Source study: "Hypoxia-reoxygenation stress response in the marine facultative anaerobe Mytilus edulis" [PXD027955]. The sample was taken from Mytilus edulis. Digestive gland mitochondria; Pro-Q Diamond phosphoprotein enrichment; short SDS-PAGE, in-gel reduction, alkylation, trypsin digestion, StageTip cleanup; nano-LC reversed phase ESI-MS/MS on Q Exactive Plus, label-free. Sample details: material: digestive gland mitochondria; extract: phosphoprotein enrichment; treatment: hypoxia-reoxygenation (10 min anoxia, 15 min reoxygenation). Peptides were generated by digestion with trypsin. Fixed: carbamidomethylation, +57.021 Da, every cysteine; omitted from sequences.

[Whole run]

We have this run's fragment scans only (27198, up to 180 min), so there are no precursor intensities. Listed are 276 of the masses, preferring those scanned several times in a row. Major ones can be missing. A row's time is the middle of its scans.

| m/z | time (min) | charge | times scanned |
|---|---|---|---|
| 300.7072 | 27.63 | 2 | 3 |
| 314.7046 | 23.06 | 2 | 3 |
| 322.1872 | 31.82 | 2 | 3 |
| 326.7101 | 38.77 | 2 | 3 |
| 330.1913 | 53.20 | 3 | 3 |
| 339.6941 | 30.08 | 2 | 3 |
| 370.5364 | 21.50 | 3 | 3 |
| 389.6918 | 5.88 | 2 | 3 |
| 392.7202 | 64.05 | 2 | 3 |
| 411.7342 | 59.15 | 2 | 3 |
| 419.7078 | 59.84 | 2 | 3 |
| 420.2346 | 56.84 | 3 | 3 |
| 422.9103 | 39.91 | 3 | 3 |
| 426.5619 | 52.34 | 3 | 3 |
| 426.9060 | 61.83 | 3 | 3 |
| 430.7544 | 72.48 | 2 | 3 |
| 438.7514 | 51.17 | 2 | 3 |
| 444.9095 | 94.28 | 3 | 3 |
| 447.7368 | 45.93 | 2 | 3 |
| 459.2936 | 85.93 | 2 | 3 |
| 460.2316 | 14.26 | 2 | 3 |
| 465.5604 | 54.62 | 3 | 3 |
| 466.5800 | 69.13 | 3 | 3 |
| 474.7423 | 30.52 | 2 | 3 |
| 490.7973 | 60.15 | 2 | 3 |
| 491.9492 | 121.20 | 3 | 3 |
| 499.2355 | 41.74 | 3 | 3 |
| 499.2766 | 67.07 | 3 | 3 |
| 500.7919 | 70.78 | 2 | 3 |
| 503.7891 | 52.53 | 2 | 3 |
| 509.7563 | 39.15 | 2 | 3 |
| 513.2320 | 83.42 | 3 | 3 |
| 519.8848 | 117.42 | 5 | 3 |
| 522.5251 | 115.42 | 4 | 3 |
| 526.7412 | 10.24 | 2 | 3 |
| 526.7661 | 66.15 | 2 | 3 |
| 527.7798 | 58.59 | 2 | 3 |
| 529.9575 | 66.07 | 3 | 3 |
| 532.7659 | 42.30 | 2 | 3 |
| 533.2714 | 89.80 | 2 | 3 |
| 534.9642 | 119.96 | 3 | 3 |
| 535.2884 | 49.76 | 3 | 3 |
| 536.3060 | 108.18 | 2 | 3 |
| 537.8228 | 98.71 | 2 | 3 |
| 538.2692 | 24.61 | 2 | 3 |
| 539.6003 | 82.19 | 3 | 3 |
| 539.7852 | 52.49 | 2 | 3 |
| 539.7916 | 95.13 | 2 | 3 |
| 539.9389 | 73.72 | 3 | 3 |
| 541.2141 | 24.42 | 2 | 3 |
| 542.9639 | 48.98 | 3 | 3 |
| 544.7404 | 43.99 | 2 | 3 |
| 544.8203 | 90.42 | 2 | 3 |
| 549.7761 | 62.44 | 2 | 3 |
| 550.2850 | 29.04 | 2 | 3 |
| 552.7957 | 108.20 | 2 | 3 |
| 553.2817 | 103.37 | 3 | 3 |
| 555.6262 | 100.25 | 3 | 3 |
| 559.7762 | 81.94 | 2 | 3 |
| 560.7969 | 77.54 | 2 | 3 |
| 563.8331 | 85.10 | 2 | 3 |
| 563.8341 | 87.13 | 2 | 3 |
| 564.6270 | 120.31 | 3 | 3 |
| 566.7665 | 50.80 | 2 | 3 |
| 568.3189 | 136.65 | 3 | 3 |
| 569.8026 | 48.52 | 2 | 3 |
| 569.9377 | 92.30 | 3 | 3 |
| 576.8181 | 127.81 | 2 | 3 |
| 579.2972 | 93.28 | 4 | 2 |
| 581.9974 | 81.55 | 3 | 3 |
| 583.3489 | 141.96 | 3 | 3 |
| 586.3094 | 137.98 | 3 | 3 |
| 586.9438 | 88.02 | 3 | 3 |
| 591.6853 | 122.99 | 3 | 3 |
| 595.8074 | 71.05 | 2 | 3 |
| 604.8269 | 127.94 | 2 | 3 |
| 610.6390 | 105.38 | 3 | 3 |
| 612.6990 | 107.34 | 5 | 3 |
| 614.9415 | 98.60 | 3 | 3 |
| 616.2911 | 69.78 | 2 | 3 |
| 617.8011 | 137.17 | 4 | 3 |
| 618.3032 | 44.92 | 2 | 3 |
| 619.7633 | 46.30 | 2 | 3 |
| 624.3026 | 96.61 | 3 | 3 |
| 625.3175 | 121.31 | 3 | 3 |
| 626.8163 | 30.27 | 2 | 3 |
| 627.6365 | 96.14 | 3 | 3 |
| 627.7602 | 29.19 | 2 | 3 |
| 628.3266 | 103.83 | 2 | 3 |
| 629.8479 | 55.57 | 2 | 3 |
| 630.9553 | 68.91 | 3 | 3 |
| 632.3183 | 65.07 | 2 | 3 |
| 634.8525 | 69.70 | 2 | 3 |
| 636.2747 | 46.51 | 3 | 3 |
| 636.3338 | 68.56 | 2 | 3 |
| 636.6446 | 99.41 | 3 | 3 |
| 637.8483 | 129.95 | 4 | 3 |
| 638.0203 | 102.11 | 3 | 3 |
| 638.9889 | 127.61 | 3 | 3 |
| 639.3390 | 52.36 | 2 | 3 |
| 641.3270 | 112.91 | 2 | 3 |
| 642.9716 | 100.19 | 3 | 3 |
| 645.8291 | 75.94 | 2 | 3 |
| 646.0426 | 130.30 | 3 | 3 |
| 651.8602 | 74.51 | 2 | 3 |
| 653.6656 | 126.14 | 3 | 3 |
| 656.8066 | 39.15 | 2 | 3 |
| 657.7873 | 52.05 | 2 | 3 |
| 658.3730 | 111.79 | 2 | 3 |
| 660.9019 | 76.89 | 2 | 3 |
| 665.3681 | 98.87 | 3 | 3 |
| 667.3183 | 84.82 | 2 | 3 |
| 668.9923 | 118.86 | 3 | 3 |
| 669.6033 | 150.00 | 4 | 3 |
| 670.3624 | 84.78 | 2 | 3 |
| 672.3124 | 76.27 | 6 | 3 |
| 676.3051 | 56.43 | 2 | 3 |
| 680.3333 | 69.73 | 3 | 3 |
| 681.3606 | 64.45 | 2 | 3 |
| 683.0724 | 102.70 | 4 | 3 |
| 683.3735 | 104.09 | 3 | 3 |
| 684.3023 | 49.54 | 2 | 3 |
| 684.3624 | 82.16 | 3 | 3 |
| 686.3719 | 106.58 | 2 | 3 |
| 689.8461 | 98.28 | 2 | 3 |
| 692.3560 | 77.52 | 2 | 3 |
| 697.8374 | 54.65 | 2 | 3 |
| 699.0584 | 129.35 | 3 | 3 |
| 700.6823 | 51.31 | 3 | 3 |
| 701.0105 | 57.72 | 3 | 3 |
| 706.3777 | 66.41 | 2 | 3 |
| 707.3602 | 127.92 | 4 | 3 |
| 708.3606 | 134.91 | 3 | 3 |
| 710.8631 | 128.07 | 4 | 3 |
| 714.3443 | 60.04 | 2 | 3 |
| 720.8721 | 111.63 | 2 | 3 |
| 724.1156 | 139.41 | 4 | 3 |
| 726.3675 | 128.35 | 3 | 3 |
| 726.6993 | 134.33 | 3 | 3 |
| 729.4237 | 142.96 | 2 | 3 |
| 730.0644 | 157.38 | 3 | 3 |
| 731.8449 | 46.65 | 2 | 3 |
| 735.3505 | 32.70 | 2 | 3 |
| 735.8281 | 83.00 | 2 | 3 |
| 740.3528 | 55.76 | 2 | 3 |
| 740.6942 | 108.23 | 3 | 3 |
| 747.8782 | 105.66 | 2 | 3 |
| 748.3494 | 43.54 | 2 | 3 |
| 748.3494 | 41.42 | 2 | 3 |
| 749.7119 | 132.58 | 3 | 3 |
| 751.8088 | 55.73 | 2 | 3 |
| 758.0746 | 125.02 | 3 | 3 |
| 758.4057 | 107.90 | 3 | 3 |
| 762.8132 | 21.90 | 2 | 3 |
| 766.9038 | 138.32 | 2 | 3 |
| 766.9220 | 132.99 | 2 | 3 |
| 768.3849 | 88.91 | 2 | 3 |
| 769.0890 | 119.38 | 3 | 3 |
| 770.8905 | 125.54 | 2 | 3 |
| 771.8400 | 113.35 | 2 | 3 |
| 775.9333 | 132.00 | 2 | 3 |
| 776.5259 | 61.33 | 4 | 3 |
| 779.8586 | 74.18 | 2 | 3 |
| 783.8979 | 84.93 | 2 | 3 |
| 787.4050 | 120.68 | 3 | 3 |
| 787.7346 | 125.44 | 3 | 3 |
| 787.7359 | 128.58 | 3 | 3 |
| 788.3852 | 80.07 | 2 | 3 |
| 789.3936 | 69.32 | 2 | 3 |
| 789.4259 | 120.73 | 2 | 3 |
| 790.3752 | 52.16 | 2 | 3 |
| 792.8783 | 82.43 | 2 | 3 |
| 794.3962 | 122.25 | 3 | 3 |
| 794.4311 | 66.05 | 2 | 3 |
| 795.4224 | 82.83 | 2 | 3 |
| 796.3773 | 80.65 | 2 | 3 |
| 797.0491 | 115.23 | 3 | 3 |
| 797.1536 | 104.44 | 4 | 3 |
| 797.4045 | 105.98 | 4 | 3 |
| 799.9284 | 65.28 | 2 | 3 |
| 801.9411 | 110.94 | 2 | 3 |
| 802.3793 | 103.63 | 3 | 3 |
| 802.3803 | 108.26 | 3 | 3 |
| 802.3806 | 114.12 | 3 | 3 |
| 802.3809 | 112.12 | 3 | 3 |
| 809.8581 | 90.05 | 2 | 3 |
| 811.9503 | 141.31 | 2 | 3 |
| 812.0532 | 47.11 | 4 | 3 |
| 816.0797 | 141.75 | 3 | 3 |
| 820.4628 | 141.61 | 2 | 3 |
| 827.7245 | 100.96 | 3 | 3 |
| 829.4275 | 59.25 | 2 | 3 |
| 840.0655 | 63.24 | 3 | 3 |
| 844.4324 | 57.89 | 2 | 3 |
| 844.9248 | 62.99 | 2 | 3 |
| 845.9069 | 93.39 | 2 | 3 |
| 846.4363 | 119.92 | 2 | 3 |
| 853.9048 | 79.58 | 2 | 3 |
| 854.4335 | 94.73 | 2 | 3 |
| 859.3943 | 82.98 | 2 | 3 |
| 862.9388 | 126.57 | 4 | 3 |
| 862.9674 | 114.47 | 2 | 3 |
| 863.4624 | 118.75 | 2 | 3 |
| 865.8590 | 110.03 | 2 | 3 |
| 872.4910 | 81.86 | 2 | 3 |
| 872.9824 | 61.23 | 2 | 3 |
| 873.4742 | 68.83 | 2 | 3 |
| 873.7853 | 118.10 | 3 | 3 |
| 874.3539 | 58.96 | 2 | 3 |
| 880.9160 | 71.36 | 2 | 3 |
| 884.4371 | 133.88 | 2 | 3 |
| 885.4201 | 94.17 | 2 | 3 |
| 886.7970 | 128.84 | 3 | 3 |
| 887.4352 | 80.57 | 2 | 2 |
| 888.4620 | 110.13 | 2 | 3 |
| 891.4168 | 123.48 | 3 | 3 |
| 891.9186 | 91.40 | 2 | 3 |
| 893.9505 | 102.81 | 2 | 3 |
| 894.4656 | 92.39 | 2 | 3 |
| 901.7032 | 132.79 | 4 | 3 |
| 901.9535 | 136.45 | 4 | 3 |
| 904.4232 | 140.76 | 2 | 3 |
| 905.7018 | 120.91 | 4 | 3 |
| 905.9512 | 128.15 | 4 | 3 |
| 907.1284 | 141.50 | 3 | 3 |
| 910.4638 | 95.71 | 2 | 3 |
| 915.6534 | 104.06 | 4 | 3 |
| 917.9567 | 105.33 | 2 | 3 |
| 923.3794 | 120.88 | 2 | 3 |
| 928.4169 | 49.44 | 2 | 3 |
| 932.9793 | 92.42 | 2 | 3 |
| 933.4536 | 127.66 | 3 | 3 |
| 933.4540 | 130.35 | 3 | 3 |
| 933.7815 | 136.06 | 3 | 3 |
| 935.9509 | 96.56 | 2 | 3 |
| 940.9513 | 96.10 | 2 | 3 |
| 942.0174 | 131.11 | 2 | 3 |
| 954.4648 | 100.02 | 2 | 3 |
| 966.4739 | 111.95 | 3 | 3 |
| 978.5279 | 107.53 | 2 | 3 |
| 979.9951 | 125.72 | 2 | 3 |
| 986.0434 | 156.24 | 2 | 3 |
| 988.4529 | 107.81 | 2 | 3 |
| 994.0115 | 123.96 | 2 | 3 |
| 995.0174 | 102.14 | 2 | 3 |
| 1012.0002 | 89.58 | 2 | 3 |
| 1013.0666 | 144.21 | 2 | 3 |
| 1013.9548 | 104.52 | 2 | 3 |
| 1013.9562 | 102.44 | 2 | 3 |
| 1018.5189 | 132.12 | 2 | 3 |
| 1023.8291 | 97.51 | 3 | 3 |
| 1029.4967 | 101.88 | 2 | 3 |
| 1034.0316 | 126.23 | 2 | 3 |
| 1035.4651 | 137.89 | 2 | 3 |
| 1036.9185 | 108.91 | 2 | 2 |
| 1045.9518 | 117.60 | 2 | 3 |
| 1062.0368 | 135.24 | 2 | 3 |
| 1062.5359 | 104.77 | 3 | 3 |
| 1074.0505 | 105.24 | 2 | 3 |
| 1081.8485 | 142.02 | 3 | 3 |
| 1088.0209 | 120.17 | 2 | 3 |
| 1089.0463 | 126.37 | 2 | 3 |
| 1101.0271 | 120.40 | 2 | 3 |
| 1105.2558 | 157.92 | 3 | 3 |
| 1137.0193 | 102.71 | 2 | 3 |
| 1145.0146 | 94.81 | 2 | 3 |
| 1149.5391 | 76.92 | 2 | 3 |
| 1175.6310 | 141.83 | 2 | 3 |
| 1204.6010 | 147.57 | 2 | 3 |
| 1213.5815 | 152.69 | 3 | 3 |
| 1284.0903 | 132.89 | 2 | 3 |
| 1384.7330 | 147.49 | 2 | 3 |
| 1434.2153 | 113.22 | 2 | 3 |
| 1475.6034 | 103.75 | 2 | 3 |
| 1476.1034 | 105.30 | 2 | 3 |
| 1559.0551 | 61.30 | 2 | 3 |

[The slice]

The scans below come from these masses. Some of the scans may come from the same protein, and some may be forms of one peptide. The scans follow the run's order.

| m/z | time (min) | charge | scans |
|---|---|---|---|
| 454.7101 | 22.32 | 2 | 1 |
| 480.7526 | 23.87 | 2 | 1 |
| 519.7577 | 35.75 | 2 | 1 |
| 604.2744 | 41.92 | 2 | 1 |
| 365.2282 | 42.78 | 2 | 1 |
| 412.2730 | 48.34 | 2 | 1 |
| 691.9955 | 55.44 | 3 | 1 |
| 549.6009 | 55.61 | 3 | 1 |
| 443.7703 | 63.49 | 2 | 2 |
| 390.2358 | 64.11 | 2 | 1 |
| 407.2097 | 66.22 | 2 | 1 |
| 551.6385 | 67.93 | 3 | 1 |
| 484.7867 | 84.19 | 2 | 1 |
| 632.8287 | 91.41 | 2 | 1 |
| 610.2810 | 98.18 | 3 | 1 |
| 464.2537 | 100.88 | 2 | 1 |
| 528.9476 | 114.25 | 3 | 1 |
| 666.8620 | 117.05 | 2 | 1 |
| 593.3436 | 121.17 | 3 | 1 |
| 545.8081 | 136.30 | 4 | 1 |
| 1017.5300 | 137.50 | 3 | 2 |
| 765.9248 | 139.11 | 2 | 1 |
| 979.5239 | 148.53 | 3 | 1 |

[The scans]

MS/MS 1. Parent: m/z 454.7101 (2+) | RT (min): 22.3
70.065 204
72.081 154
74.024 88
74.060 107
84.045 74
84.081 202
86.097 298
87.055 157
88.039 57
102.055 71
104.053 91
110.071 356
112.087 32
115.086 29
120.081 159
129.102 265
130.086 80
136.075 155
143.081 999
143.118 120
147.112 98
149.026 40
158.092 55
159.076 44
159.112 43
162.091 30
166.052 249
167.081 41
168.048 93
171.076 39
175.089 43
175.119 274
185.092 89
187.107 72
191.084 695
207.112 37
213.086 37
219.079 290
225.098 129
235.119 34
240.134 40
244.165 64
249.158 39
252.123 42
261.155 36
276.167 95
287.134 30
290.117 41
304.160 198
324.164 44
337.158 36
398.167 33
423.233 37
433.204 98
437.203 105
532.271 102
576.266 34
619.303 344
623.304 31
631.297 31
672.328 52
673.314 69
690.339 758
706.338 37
Match: SMASVEER (99%)
Protein: MRPS30 (MEDL_32520, A0A8S3SB90)
Peak annotations:
  175.119 y1
  304.160 y2
  433.204 y3
  532.271 y4
  619.303 y5
  690.339 y6
  219.079 b2
  290.117 b3
  158.092 y1-NH3
  287.134 y2-NH3
  672.328 y6-H2O
  673.314 y6-NH3
  337.158 y6-NH3++
  191.084 a2
  72.081 immonium V
  84.045 immonium E-H2O
  102.055 immonium E
  104.053 immonium M
  112.087 immonium R-NH3

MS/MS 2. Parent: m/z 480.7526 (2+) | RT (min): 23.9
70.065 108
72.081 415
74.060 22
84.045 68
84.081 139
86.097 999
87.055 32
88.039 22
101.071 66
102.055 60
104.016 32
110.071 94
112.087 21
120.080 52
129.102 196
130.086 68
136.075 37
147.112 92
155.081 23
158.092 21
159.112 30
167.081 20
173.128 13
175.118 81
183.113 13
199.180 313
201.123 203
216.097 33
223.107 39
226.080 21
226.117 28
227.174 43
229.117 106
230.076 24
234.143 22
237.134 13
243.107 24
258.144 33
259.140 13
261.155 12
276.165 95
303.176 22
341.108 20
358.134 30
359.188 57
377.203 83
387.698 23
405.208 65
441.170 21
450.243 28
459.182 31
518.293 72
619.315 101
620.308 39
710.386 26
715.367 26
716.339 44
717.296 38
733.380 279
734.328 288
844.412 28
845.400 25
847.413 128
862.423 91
Match: LLDNQTEK (98%)
Protein: DUF7802 domain-containing protein (MEDL_52675, A0A8S3U8Y9)
Peak annotations:
  147.112 y1
  377.203 y3
  734.328 y6
  847.413 y7
  227.174 b2
  129.102 y1-H2O
  130.086 y1-NH3
  258.144 y2-H2O
  359.188 y3-H2O
  717.296 y6-NH3
  199.180 a2
  201.123 int. LD-CO
  229.117 int. LD
  230.076 int. DN
  243.107 int. NQ
  358.134 int. DNQ
  459.182 int. DNQT
  74.060 immonium T
  84.045 immonium E-H2O
  84.081 immonium K-NH3
  86.097 immonium L/I
  87.055 immonium N
  88.039 immonium D
  101.071 immonium Q
  102.055 immonium E

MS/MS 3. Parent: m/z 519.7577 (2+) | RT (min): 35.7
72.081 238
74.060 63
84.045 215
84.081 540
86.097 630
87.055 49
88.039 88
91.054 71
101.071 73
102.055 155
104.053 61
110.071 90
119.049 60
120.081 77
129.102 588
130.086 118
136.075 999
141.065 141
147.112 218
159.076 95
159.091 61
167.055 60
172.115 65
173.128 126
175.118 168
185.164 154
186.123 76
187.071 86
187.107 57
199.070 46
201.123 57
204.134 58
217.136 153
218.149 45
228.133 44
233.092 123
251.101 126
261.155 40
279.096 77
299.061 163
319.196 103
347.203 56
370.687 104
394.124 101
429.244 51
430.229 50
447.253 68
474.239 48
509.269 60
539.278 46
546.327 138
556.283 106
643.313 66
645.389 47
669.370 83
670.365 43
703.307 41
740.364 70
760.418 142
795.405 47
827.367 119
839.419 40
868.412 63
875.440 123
Match: YDDVVQTAK (99%)
Protein: Methyltransferase FkbM domain-containing protein (MEDL_46342, A0A8S3TIX9)
Peak annotations:
  147.112 y1
  218.149 y2
  319.196 y3
  447.253 y4
  546.327 y5
  645.389 y6
  760.418 y7
  875.440 y8
  279.096 b2
  394.124 b3
  129.102 y1-H2O
  130.086 y1-NH3
  201.123 y2-NH3
  429.244 y4-H2O
  430.229 y4-NH3
  251.101 a2
  72.081 immonium V
  74.060 immonium T
  84.045 immonium Q-NH3
  84.081 immonium K-NH3
  88.039 immonium D
  101.071 immonium Q
  136.075 immonium Y

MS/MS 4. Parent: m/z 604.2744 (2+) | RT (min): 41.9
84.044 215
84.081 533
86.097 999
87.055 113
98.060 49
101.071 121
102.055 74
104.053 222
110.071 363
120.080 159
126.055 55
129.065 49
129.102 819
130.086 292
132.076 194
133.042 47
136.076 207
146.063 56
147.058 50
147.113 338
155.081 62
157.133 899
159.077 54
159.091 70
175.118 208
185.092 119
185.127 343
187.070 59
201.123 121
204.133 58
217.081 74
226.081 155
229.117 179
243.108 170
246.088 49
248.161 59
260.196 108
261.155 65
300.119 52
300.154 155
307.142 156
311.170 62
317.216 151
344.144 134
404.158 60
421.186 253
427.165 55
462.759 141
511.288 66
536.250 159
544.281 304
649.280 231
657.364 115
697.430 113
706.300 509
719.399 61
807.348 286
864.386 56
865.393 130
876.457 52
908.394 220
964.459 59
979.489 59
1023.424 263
Match: ALDTTGPMCNK (99%)
Protein: Serine protease K12H4.7 (MEDL_16824, A0A8S3QYQ3)
Peak annotations:
  147.113 y1
  261.155 y2
  421.186 y3
  649.280 y5
  706.300 y6
  807.348 y7
  908.394 y8
  1023.424 y9
  185.127 b2
  300.154 b3
  129.102 y1-H2O
  130.086 y1-NH3
  404.158 y3-NH3
  157.133 a2
  155.081 int. GP
  159.077 int. TG
  201.123 int. LD-CO
  217.081 int. DT
  229.117 int. LD
  84.081 immonium K-NH3
  86.097 immonium L/I
  87.055 immonium N
  104.053 immonium M
  133.042 immonium C(cam)

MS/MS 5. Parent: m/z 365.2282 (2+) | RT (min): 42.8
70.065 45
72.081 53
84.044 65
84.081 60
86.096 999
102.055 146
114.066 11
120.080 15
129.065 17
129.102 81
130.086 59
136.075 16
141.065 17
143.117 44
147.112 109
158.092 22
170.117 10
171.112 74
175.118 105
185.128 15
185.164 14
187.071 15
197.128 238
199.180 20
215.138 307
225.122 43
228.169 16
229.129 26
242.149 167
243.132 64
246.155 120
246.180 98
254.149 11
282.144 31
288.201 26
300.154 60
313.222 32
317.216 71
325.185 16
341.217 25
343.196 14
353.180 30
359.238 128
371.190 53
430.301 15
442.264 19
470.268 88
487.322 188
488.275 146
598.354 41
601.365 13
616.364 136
Match: LEGLAVK (95%)
Protein: CAP1_2 (MEDL_35363, A0A8S3SJS5)
Peak annotations:
  147.112 y1
  246.180 y2
  317.216 y3
  430.301 y4
  487.322 y5
  616.364 y6
  243.132 b2
  300.154 b3
  129.102 y1-H2O
  130.086 y1-NH3
  228.169 y2-H2O
  598.354 y6-H2O
  225.122 b2-H2O
  282.144 b3-H2O
  215.138 a2
  143.117 int. GL-CO
  171.112 int. GL
  185.128 int. LA
  187.071 int. EG
  242.149 int. GLA
  341.217 int. GLAV
  371.190 int. EGLA
  72.081 immonium V
  84.044 immonium E-H2O
  84.081 immonium K-NH3
  86.096 immonium L/I
  102.055 immonium E

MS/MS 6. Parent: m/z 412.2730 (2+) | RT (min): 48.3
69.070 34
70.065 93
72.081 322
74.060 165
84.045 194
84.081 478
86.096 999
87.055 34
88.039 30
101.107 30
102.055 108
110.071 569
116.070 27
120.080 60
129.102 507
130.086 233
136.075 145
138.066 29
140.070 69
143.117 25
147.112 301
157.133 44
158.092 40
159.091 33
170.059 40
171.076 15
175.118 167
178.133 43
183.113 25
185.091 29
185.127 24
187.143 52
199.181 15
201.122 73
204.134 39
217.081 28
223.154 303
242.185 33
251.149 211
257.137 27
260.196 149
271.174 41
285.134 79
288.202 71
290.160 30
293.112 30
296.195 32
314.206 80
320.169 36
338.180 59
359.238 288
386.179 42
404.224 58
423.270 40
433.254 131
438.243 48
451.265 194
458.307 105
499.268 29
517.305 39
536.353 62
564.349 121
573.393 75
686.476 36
Match: HISLILK (85%); HLSIILK (5%); HLSILLK (5%)
These differ only by I and L, which have the same mass.
Protein: PTGES3 (MEDL_63643, A0A8S3VAR7)
Peak annotations (top candidate):
  147.112 y1
  260.196 y2
  573.393 y5
  686.476 y6
  251.149 b2
  338.180 b3
  451.265 b4
  564.349 b5
  129.102 y1-H2O
  130.086 y1-NH3
  242.185 y2-H2O
  320.169 b3-H2O
  433.254 b4-H2O
  223.154 a2
  423.270 a4
  536.353 a5
  183.113 int. IS-H2O
  201.122 int. IS
  296.195 int. ISL-H2O
  314.206 int. ISL
  84.081 immonium K-NH3
  86.096 immonium L/I
  101.107 immonium K
  110.071 immonium H

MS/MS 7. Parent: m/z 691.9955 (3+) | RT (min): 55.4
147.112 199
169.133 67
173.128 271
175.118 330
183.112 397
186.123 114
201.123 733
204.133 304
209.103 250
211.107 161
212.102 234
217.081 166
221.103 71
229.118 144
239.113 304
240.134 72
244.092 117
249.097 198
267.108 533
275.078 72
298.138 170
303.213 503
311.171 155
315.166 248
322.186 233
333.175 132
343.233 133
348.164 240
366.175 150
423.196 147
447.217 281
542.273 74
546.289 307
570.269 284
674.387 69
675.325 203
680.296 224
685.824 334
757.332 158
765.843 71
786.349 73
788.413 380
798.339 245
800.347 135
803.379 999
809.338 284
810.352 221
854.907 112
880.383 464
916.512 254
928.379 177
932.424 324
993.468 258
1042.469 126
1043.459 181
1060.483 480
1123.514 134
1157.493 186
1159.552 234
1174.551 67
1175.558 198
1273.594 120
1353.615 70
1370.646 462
Match: HEVGFQDDTQ[Deamidated]KIEVNEGK (80%); HEVGFQDDTQKIEVNEGK selected as M+1 (15%)
The extra dalton could be deamidation or an isotope peak.
Protein: ERGIC1 (MEDL_16667, A0A8S3QZH7)
Peak annotations (top candidate):
  147.112 y1
  204.133 y2
  333.175 y3
  447.217 y4
  546.289 y5
  675.325 y6
  788.413 y7
  916.512 y8
  854.907 y15++
  267.108 b2
  366.175 b3
  423.196 b4
  212.102 b4++
  570.269 b5
  928.379 b8
  186.123 y2-H2O
  315.166 y3-H2O
  249.097 b2-H2O
  348.164 b3-H2O
  239.113 a2
  542.273 a5

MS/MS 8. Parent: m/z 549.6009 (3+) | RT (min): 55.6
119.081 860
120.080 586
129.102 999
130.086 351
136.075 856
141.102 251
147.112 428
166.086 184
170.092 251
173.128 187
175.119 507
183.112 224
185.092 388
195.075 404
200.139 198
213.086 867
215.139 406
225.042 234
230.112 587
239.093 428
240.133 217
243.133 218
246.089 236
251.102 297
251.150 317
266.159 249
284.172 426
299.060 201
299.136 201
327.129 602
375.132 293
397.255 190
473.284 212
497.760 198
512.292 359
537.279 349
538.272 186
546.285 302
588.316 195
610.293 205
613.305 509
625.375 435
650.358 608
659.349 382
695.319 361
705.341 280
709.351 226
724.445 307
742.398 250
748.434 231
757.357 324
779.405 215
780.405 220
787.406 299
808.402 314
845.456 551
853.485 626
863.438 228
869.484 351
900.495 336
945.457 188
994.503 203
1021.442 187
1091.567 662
Match: TQPDNPDMTHLIHK (99%)
Protein: ERGIC1 (MEDL_16667, A0A8S3QZH7)
Peak annotations:
  147.112 y1
  284.172 y2
  397.255 y3
  748.434 y6
  994.503 y8
  497.760 y8++
  1091.567 y9
  546.285 y9++
  709.351 y12++
  230.112 b2
  129.102 y1-H2O
  130.086 y1-NH3
  266.159 y2-H2O
  537.279 y9-H2O++
  213.086 b2-NH3
  327.129 int. PDN
  695.319 int. PDMTHL

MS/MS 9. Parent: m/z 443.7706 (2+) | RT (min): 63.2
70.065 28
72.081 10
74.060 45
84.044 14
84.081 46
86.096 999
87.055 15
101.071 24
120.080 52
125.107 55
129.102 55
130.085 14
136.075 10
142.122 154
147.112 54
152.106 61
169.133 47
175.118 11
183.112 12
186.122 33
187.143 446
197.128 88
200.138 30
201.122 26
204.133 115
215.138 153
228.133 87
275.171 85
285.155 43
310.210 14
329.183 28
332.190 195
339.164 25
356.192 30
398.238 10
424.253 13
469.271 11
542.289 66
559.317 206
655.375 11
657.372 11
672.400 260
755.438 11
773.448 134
Match: LTLNLGAGK (99%)
Protein: ATP synthase subunit a (ATP6, Q00224)
Peak annotations:
  147.112 y1
  204.133 y2
  275.171 y3
  332.190 y4
  559.317 y6
  672.400 y7
  773.448 y8
  215.138 b2
  129.102 y1-H2O
  130.085 y1-NH3
  186.122 y2-H2O
  542.289 y6-NH3
  655.375 y7-NH3
  755.438 y8-H2O
  197.128 b2-H2O
  310.210 b3-H2O
  424.253 b4-H2O
  187.143 a2
  200.138 int. LN-CO
  228.133 int. LN
  285.155 int. NLG
  329.183 int. TLN
  356.192 int. NLGA
  398.238 int. LNLG
  74.060 immonium T
  84.081 immonium K-NH3
  86.096 immonium L/I
  87.055 immonium N

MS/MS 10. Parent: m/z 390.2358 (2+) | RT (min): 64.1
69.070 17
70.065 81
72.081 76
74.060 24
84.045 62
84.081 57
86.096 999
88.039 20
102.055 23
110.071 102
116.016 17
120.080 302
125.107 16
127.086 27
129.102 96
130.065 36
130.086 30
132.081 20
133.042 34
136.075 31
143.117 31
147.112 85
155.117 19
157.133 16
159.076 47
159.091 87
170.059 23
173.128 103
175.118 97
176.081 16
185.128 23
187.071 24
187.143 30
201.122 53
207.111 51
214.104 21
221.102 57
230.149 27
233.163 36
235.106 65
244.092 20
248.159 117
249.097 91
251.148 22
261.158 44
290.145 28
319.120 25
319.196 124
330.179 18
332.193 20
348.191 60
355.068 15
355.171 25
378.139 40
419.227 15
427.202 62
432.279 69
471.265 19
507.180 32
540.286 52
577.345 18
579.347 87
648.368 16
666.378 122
Match: LSFLATK (99%)
Protein: MRPS30 (MEDL_32520, A0A8S3SB90)
Peak annotations:
  147.112 y1
  248.159 y2
  319.196 y3
  432.279 y4
  579.347 y5
  666.378 y6
  201.122 b2
  348.191 b3
  129.102 y1-H2O
  130.086 y1-NH3
  230.149 y2-H2O
  648.368 y6-H2O
  330.179 b3-H2O
  173.128 a2
  157.133 int. LA-CO
  185.128 int. LA
  207.111 int. SF-CO
  233.163 int. FL-CO
  235.106 int. SF
  261.158 int. FL
  332.193 int. FLA
  419.227 int. SFLA
  74.060 immonium T
  84.081 immonium K-NH3
  86.096 immonium L/I
  120.080 immonium F

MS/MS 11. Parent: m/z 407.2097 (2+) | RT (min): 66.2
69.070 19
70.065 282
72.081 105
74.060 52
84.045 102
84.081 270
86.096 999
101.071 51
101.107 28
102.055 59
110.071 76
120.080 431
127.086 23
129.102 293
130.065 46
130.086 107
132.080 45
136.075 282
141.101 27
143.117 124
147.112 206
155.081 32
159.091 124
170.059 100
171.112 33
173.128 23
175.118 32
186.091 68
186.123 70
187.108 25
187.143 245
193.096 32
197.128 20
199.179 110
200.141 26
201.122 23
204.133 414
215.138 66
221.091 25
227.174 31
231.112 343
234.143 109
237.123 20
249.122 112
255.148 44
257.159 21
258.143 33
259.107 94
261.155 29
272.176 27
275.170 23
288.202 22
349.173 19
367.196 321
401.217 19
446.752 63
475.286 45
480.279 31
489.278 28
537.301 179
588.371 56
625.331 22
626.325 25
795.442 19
Match: EFGLYGK (99%)
Protein: HPGDS (MEDL_51915, A0A8S3UA15)
Peak annotations:
  147.112 y1
  204.133 y2
  367.196 y3
  480.279 y4
  537.301 y5
  129.102 y1-H2O
  130.086 y1-NH3
  186.123 y2-H2O
  187.108 y2-NH3
  259.107 b2-H2O
  102.055 a1
  249.122 a2
  143.117 int. GL-CO
  171.112 int. GL
  193.096 int. YG-CO
  221.091 int. YG
  84.045 immonium E-H2O
  84.081 immonium K-NH3
  86.096 immonium L/I
  101.107 immonium K
  120.080 immonium F
  136.075 immonium Y

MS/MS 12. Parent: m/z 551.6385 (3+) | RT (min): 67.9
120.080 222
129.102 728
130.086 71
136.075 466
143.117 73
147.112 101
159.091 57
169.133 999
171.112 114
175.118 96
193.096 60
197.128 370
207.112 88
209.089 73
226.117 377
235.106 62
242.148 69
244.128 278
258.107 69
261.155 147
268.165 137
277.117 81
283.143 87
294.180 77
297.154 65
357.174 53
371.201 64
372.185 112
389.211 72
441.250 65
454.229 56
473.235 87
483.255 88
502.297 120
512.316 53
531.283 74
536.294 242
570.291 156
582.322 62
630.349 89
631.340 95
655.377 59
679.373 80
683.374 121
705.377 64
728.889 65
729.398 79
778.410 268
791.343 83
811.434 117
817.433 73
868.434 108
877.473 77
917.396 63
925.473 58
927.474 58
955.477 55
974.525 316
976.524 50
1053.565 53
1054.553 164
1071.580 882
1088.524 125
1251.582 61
Match: PVAADKPPVFELQNK (99%)
Protein: CAP1_2 (MEDL_35363, A0A8S3SJS5)
Peak annotations:
  147.112 y1
  261.155 y2
  389.211 y3
  502.297 y4
  631.340 y5
  778.410 y6
  877.473 y7
  974.525 y8
  1071.580 y9
  536.294 y9++
  728.889 y13++
  197.128 b2
  268.165 b3
  454.229 b5
  582.322 b6
  679.373 b7
  129.102 y1-H2O
  130.086 y1-NH3
  244.128 y2-NH3
  371.201 y3-H2O
  372.185 y3-NH3
  1053.565 y9-H2O
  1054.553 y9-NH3
  169.133 a2
  143.117 int. VA-CO
  171.112 int. VA
  242.148 int. LQ
  258.107 int. AAD
  277.117 int. FE
  294.180 int. PPV
  357.174 int. VAAD
  441.250 int. PPVF
  473.235 int. PVFE
  570.291 int. PPVFE
  683.374 int. PPVFEL
  120.080 immonium F

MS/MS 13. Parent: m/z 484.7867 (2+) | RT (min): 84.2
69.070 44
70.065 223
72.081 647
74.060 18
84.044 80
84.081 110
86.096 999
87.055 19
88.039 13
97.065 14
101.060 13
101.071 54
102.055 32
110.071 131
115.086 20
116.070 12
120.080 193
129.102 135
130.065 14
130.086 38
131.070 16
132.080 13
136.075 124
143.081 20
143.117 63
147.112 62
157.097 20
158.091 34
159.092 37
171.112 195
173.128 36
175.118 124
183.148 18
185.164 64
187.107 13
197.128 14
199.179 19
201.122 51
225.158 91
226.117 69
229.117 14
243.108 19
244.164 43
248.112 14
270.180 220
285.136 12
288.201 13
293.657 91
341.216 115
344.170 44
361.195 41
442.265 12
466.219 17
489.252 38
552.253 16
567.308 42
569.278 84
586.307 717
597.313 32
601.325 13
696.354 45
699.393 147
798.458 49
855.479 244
Match: IGVIPQWR (99%)
Protein: Large ribosomal subunit protein uL3m (MEDL_61899, A0A8S3V8X9)
Peak annotations:
  175.118 y1
  361.195 y2
  489.252 y3
  586.307 y4
  293.657 y4++
  699.393 y5
  798.458 y6
  855.479 y7
  171.112 b2
  270.180 b3
  158.091 y1-NH3
  344.170 y2-NH3
  569.278 y4-NH3
  143.117 a2
  129.102 int. GV-CO
  157.097 int. GV
  226.117 int. PQ
  70.065 immonium P
  72.081 immonium V
  84.044 immonium Q-NH3
  86.096 immonium L/I
  101.071 immonium Q
  159.092 immonium W

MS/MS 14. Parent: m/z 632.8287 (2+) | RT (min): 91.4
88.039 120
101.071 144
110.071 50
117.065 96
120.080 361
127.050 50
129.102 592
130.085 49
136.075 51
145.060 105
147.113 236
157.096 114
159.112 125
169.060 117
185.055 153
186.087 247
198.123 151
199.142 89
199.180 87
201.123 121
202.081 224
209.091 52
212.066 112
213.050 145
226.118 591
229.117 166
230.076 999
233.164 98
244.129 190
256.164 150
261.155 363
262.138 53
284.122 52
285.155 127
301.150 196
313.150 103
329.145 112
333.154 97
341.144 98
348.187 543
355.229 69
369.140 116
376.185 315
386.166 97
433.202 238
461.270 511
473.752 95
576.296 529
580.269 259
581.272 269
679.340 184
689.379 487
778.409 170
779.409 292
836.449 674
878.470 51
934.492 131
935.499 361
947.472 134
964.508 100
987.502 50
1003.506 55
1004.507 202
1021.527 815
Match: GSVGQFLDLSNK (99%)
Protein: CAP1_2 (MEDL_35363, A0A8S3SJS5)
Peak annotations:
  147.113 y1
  261.155 y2
  348.187 y3
  461.270 y4
  576.296 y5
  689.379 y6
  836.449 y7
  964.508 y8
  1021.527 y9
  145.060 b2
  244.129 b3
  301.150 b4
  1004.507 b10
  129.102 y1-H2O
  130.085 y1-NH3
  947.472 y8-NH3
  473.752 y8-H2O++
  127.050 b2-H2O
  226.118 b3-H2O
  117.065 a2
  157.096 int. VG
  186.087 int. GQ
  201.123 int. LS
  202.081 int. SN
  229.117 int. LD
  285.155 int. VGQ
  333.154 int. GQF
  376.185 int. FLD
  88.039 immonium D
  101.071 immonium Q
  120.080 immonium F
Apparently also in the isolation window: DNVGVVVFGNDK, 2+, precursor 631.82. Ions: b2 230.076, y2 262.138, b3 329.145, b4 386.166, y4 433.202, y5 580.269, y6 679.340, y7 778.409, y9 934.492

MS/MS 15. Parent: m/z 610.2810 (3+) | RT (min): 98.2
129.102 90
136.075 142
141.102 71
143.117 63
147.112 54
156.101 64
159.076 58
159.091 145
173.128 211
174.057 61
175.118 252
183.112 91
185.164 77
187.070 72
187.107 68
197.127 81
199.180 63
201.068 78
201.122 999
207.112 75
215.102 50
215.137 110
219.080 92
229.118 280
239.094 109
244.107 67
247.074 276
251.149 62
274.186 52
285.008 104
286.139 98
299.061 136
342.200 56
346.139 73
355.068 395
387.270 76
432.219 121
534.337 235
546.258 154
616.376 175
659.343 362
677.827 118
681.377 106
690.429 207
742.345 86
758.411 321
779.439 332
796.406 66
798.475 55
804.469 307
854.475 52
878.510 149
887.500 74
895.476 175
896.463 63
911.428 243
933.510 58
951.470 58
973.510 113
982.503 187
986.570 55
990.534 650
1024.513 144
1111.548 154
Match: MDVEGWESHVLNGAER (99%)
Protein: Methyltransferase FkbM domain-containing protein (MEDL_46342, A0A8S3TIX9)
Peak annotations:
  175.118 y1
  432.219 y4
  546.258 y5
  659.343 y6
  758.411 y7
  895.476 y8
  982.503 y9
  1111.548 y10
  677.827 y12++
  742.345 y13++
  247.074 b2
  346.139 b3
  219.080 a2
  286.139 int. VEG
  159.091 immonium W

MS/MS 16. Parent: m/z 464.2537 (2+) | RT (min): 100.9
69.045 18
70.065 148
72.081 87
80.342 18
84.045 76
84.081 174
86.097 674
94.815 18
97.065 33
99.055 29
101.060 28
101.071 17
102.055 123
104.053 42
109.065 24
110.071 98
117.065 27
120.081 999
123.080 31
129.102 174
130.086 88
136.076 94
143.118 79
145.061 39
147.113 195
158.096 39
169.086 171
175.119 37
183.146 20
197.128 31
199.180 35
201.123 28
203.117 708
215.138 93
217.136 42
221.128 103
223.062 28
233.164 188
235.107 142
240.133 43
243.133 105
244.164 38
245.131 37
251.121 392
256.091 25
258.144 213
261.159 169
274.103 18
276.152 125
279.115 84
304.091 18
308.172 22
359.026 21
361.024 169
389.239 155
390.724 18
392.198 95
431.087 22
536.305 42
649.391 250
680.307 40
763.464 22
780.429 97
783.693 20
Match: FMLFIEK (99%)
Protein: HPGDS (MEDL_51915, A0A8S3UA15)
Peak annotations:
  147.113 y1
  276.152 y2
  389.239 y3
  536.305 y4
  649.391 y5
  780.429 y6
  390.724 y6++
  279.115 b2
  392.198 b3
  129.102 y1-H2O
  130.086 y1-NH3
  258.144 y2-H2O
  251.121 a2
  215.138 int. IE-CO
  217.136 int. ML-CO
  233.164 int. LF-CO
  243.133 int. IE
  245.131 int. ML
  261.159 int. LF
  84.045 immonium E-H2O
  84.081 immonium K-NH3
  86.097 immonium L/I
  102.055 immonium E
  104.053 immonium M
  120.081 immonium F

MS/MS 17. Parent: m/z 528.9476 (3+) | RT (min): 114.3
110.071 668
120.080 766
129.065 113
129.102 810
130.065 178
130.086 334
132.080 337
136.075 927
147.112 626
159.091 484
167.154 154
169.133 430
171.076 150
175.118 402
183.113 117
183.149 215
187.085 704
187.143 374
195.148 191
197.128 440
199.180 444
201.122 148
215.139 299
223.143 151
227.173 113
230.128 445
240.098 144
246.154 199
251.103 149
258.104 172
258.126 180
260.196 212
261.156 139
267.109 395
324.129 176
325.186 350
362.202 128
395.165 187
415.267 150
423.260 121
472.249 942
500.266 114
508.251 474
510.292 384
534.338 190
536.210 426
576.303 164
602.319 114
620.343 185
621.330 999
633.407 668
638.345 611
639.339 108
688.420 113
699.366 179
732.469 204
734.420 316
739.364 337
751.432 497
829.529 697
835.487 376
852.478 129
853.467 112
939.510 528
Match: AWSSTLSTLQSYIK (99%)
Protein: CAP1_2 (MEDL_35363, A0A8S3SJS5)
Peak annotations:
  147.112 y1
  260.196 y2
  423.260 y3
  510.292 y4
  638.345 y5
  751.432 y6
  852.478 y7
  939.510 y8
  258.126 b2
  129.102 y1-H2O
  130.086 y1-NH3
  620.343 y5-H2O
  230.128 a2
  136.075 immonium Y
  159.091 immonium W

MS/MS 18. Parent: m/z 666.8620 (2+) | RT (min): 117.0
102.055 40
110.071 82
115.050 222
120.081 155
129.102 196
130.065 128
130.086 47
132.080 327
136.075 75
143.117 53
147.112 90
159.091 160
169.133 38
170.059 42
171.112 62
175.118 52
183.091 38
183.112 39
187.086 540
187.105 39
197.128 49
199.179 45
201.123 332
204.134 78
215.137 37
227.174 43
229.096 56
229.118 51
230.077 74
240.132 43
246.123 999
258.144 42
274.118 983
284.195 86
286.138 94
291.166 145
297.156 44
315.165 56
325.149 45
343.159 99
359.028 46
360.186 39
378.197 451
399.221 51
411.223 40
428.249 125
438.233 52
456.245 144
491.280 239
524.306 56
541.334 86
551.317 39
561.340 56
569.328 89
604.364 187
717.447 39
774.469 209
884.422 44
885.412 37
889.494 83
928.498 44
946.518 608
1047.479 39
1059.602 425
Match: SWLGDGLLISSGK (99%)
Protein: CYP4B1 (MEDL_25136, A0A8S3RXD2)
Peak annotations:
  147.112 y1
  204.134 y2
  291.166 y3
  378.197 y4
  491.280 y5
  604.364 y6
  717.447 y7
  774.469 y8
  889.494 y9
  946.518 y10
  1059.602 y11
  274.118 b2
  129.102 y1-H2O
  130.086 y1-NH3
  187.105 y2-NH3
  360.186 y4-H2O
  928.498 y10-H2O
  246.123 a2
  143.117 int. LG-CO
  171.112 int. LG
  183.112 int. IS-H2O
  199.179 int. LL-CO
  201.123 int. IS
  227.174 int. LL
  230.077 int. GDG
  284.195 int. GLL
  286.138 int. LGD
  343.159 int. LGDG
  399.221 int. DGLL
  159.091 immonium W

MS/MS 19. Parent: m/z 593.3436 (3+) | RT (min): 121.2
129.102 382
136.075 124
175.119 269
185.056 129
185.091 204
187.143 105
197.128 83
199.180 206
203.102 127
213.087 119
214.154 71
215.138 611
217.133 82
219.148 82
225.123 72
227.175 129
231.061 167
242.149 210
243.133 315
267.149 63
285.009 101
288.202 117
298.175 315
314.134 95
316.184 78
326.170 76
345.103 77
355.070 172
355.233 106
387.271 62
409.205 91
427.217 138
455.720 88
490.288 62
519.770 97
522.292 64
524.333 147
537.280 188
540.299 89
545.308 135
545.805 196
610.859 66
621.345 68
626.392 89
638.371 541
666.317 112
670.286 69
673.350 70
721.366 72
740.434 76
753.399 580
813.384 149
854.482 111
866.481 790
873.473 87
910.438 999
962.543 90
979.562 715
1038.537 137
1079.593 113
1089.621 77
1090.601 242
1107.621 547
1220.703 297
Match: IETTLLQIIDNHVIR (99%)
Protein: Large ribosomal subunit protein uL3m (MEDL_61899, A0A8S3V8X9)
Peak annotations:
  175.119 y1
  288.202 y2
  387.271 y3
  524.333 y4
  638.371 y5
  753.399 y6
  866.481 y7
  979.562 y8
  490.288 y8++
  1107.621 y9
  1220.703 y10
  610.859 y10++
  243.133 b2
  621.345 y5-NH3
  962.543 y8-NH3
  1089.621 y9-H2O
  1090.601 y9-NH3
  545.308 y9-H2O++
  545.805 y9-NH3++
  225.123 b2-H2O
  326.170 b3-H2O
  427.217 b4-H2O
  540.299 b5-H2O
  215.138 a2
  316.184 a3
  185.091 int. TT-H2O
  199.180 int. LL-CO
  203.102 int. TT
  214.154 int. LQ-CO
  227.175 int. LL
  242.149 int. LQ
  355.233 int. LLQ

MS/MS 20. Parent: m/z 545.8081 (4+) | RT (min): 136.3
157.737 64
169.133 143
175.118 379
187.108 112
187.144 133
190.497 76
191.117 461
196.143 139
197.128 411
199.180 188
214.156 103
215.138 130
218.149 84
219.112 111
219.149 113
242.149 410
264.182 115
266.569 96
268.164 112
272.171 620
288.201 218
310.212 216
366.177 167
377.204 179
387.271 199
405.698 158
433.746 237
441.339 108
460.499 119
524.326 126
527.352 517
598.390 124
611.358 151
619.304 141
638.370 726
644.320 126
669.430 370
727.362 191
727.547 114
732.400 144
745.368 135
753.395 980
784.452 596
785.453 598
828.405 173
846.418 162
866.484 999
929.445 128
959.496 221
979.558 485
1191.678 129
Match: DGTKIETTLLQIIDNHVIR selected as M+1 (98%)
Protein: Large ribosomal subunit protein uL3m (MEDL_61899, A0A8S3V8X9)
Peak annotations:
  175.118 y1
  288.201 y2
  387.271 y3
  524.326 y4
  638.370 y5
  753.395 y6
  377.204 y6++
  866.484 y7
  433.746 y7++
  979.558 y8
  644.320 b6
  745.368 b7
  846.418 b8
  959.496 b9
  727.362 b7-H2O
  828.405 b8-H2O
  187.144 int. TL-CO
  197.128 int. TL-H2O
  214.156 int. LQ-CO
  215.138 int. TL
  242.149 int. LQ

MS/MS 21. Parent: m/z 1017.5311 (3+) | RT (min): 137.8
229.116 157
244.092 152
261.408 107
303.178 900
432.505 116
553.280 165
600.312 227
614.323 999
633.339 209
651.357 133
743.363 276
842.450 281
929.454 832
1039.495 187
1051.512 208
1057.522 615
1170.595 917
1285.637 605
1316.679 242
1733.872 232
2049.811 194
Match: no reliable match

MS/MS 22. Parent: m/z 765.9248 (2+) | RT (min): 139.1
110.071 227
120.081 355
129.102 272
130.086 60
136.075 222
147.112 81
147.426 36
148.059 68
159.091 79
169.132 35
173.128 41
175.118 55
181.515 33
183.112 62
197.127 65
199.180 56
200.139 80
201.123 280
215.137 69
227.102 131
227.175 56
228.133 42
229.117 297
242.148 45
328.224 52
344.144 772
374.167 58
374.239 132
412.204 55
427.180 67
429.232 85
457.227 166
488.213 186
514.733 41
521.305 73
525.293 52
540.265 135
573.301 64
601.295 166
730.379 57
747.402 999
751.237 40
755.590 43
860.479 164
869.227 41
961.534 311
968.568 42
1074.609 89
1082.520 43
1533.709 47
Match: LDDLLTIPEFNLK (99%)
Protein: Methyltransferase FkbM domain-containing protein (MEDL_46342, A0A8S3TIX9)
Peak annotations:
  147.112 y1
  374.239 y3
  521.305 y4
  747.402 y6
  860.479 y7
  961.534 y8
  1074.609 y9
  229.117 b2
  344.144 b3
  457.227 b4
  129.102 y1-H2O
  130.086 y1-NH3
  730.379 y6-NH3
  201.123 a2
  429.232 a4
  197.127 int. LT-H2O
  199.180 int. LL-CO
  200.139 int. NL-CO
  215.137 int. LT
  227.102 int. PE
  227.175 int. LL
  228.133 int. NL
  374.167 int. PEF
  488.213 int. PEFN
  601.295 int. PEFNL
  120.081 immonium F

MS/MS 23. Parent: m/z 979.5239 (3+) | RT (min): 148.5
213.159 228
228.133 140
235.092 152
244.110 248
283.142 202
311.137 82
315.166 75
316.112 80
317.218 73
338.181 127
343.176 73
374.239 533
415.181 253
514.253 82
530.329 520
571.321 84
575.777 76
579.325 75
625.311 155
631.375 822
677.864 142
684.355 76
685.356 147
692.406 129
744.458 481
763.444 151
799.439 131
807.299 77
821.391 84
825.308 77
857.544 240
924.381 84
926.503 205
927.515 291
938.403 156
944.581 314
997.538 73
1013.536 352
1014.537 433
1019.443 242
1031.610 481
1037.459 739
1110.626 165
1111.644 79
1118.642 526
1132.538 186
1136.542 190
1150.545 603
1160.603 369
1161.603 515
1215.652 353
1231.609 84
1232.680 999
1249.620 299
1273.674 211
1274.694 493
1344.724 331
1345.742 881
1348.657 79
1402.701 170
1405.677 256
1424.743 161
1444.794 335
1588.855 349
Match: VILTM[Oxidation]CSSELVVGWLNSSSLITGVGGIK (99%)
Protein: ATP synthase subunit a (ATP6, Q00224)
Peak annotations:
  317.218 y3
  374.239 y4
  530.329 y6
  631.375 y7
  744.458 y8
  857.544 y9
  944.581 y10
  1031.610 y11
  1118.642 y12
  1232.680 y13
  1588.855 y16
  213.159 b2
  821.391 b7
  1037.459 b9
  1150.545 b10
  1249.620 b11
  1215.652 y13-NH3
  1019.443 b9-H2O
  1132.538 b10-H2O
  1231.609 b11-H2O
  228.133 int. LN
  315.166 int. LNS
  343.176 int. VGW

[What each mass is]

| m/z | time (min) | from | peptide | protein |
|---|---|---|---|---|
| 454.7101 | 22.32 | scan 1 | SMASVEER | MRPS30 (A0A8S3SB90) |
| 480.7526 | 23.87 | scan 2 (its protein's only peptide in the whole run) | LLDNQTEK | DUF7802 domain-containing protein (A0A8S3U8Y9) (rests on one peptide) |
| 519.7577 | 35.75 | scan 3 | YDDVVQTAK | Methyltransferase FkbM domain-containing protein (A0A8S3TIX9) |
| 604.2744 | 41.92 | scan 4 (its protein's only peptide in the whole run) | ALDTTGPMCNK | Serine protease K12H4.7 (A0A8S3QYQ3) (rests on one peptide) |
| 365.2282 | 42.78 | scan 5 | LEGLAVK | CAP1_2 (A0A8S3SJS5) |
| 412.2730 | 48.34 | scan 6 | HISLILK | PTGES3 (A0A8S3VAR7) |
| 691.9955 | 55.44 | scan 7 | HEVGFQDDTQ[Deamidated]KIEVNEGK (uncertain) | ERGIC1 (A0A8S3QZH7) |
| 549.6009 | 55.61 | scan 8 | TQPDNPDMTHLIHK | ERGIC1 (A0A8S3QZH7) |
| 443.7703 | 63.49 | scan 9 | LTLNLGAGK | ATP6 |
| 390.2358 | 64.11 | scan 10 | LSFLATK | MRPS30 (A0A8S3SB90) |
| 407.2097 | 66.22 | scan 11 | EFGLYGK | HPGDS (A0A8S3UA15) |
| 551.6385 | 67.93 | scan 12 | PVAADKPPVFELQNK | CAP1_2 (A0A8S3SJS5) |
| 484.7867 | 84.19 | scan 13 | IGVIPQWR | Large ribosomal subunit protein uL3m (A0A8S3V8X9) |
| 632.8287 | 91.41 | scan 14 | GSVGQFLDLSNK | CAP1_2 (A0A8S3SJS5) |
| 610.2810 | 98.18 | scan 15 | MDVEGWESHVLNGAER | Methyltransferase FkbM domain-containing protein (A0A8S3TIX9) |
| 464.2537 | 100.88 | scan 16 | FMLFIEK | HPGDS (A0A8S3UA15) |
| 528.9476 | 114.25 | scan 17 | AWSSTLSTLQSYIK | CAP1_2 (A0A8S3SJS5) |
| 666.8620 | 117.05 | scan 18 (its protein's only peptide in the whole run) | SWLGDGLLISSGK | CYP4B1 (A0A8S3RXD2) (rests on one peptide) |
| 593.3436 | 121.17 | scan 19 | IETTLLQIIDNHVIR | Large ribosomal subunit protein uL3m (A0A8S3V8X9) |
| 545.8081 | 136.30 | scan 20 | DGTKIETTLLQIIDNHVIR selected as M+1 | Large ribosomal subunit protein uL3m (A0A8S3V8X9) |
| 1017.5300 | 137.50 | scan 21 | no label | - |
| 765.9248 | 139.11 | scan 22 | LDDLLTIPEFNLK | Methyltransferase FkbM domain-containing protein (A0A8S3TIX9) |
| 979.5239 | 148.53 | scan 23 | VILTM[Oxidation]CSSELVVGWLNSSSLITGVGGIK | ATP6 |

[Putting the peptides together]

- Scans 1 and 10: 2 peptides of MRPS30 (MEDL_32520, A0A8S3SB90). These scans cover residues 76-90 of its 491 residues.
- Scans 3, 15 and 22: 3 peptides of Methyltransferase FkbM domain-containing protein (MEDL_46342, A0A8S3TIX9). These scans cover residues 286-298, 304-319 and 1268-1276 of its 1669 residues.
- Scans 5, 12, 14 and 17: 4 peptides of CAP1_2 (MEDL_35363, A0A8S3SJS5). These scans cover residues 701-707, 735-746, 867-880 and 1006-1020 of its 1167 residues.
- Scans 7 and 8: 2 peptides of ERGIC1 (MEDL_16667, A0A8S3QZH7). These scans cover residues 95-112 and 138-151 of its 325 residues.
- Scans 9 and 23: 2 peptides of ATP synthase subunit a (ATP6, Q00224). These scans cover residues 165-201 of its 238 residues.
- Scans 11 and 16: 2 peptides of HPGDS (MEDL_51915, A0A8S3UA15). These scans cover residues 74-80 and 130-136 of its 205 residues.
- Scans 13, 19 and 20: 3 peptides of Large ribosomal subunit protein uL3m (MEDL_61899, A0A8S3V8X9). These scans cover residues 107-114 and 116-134 of its 369 residues.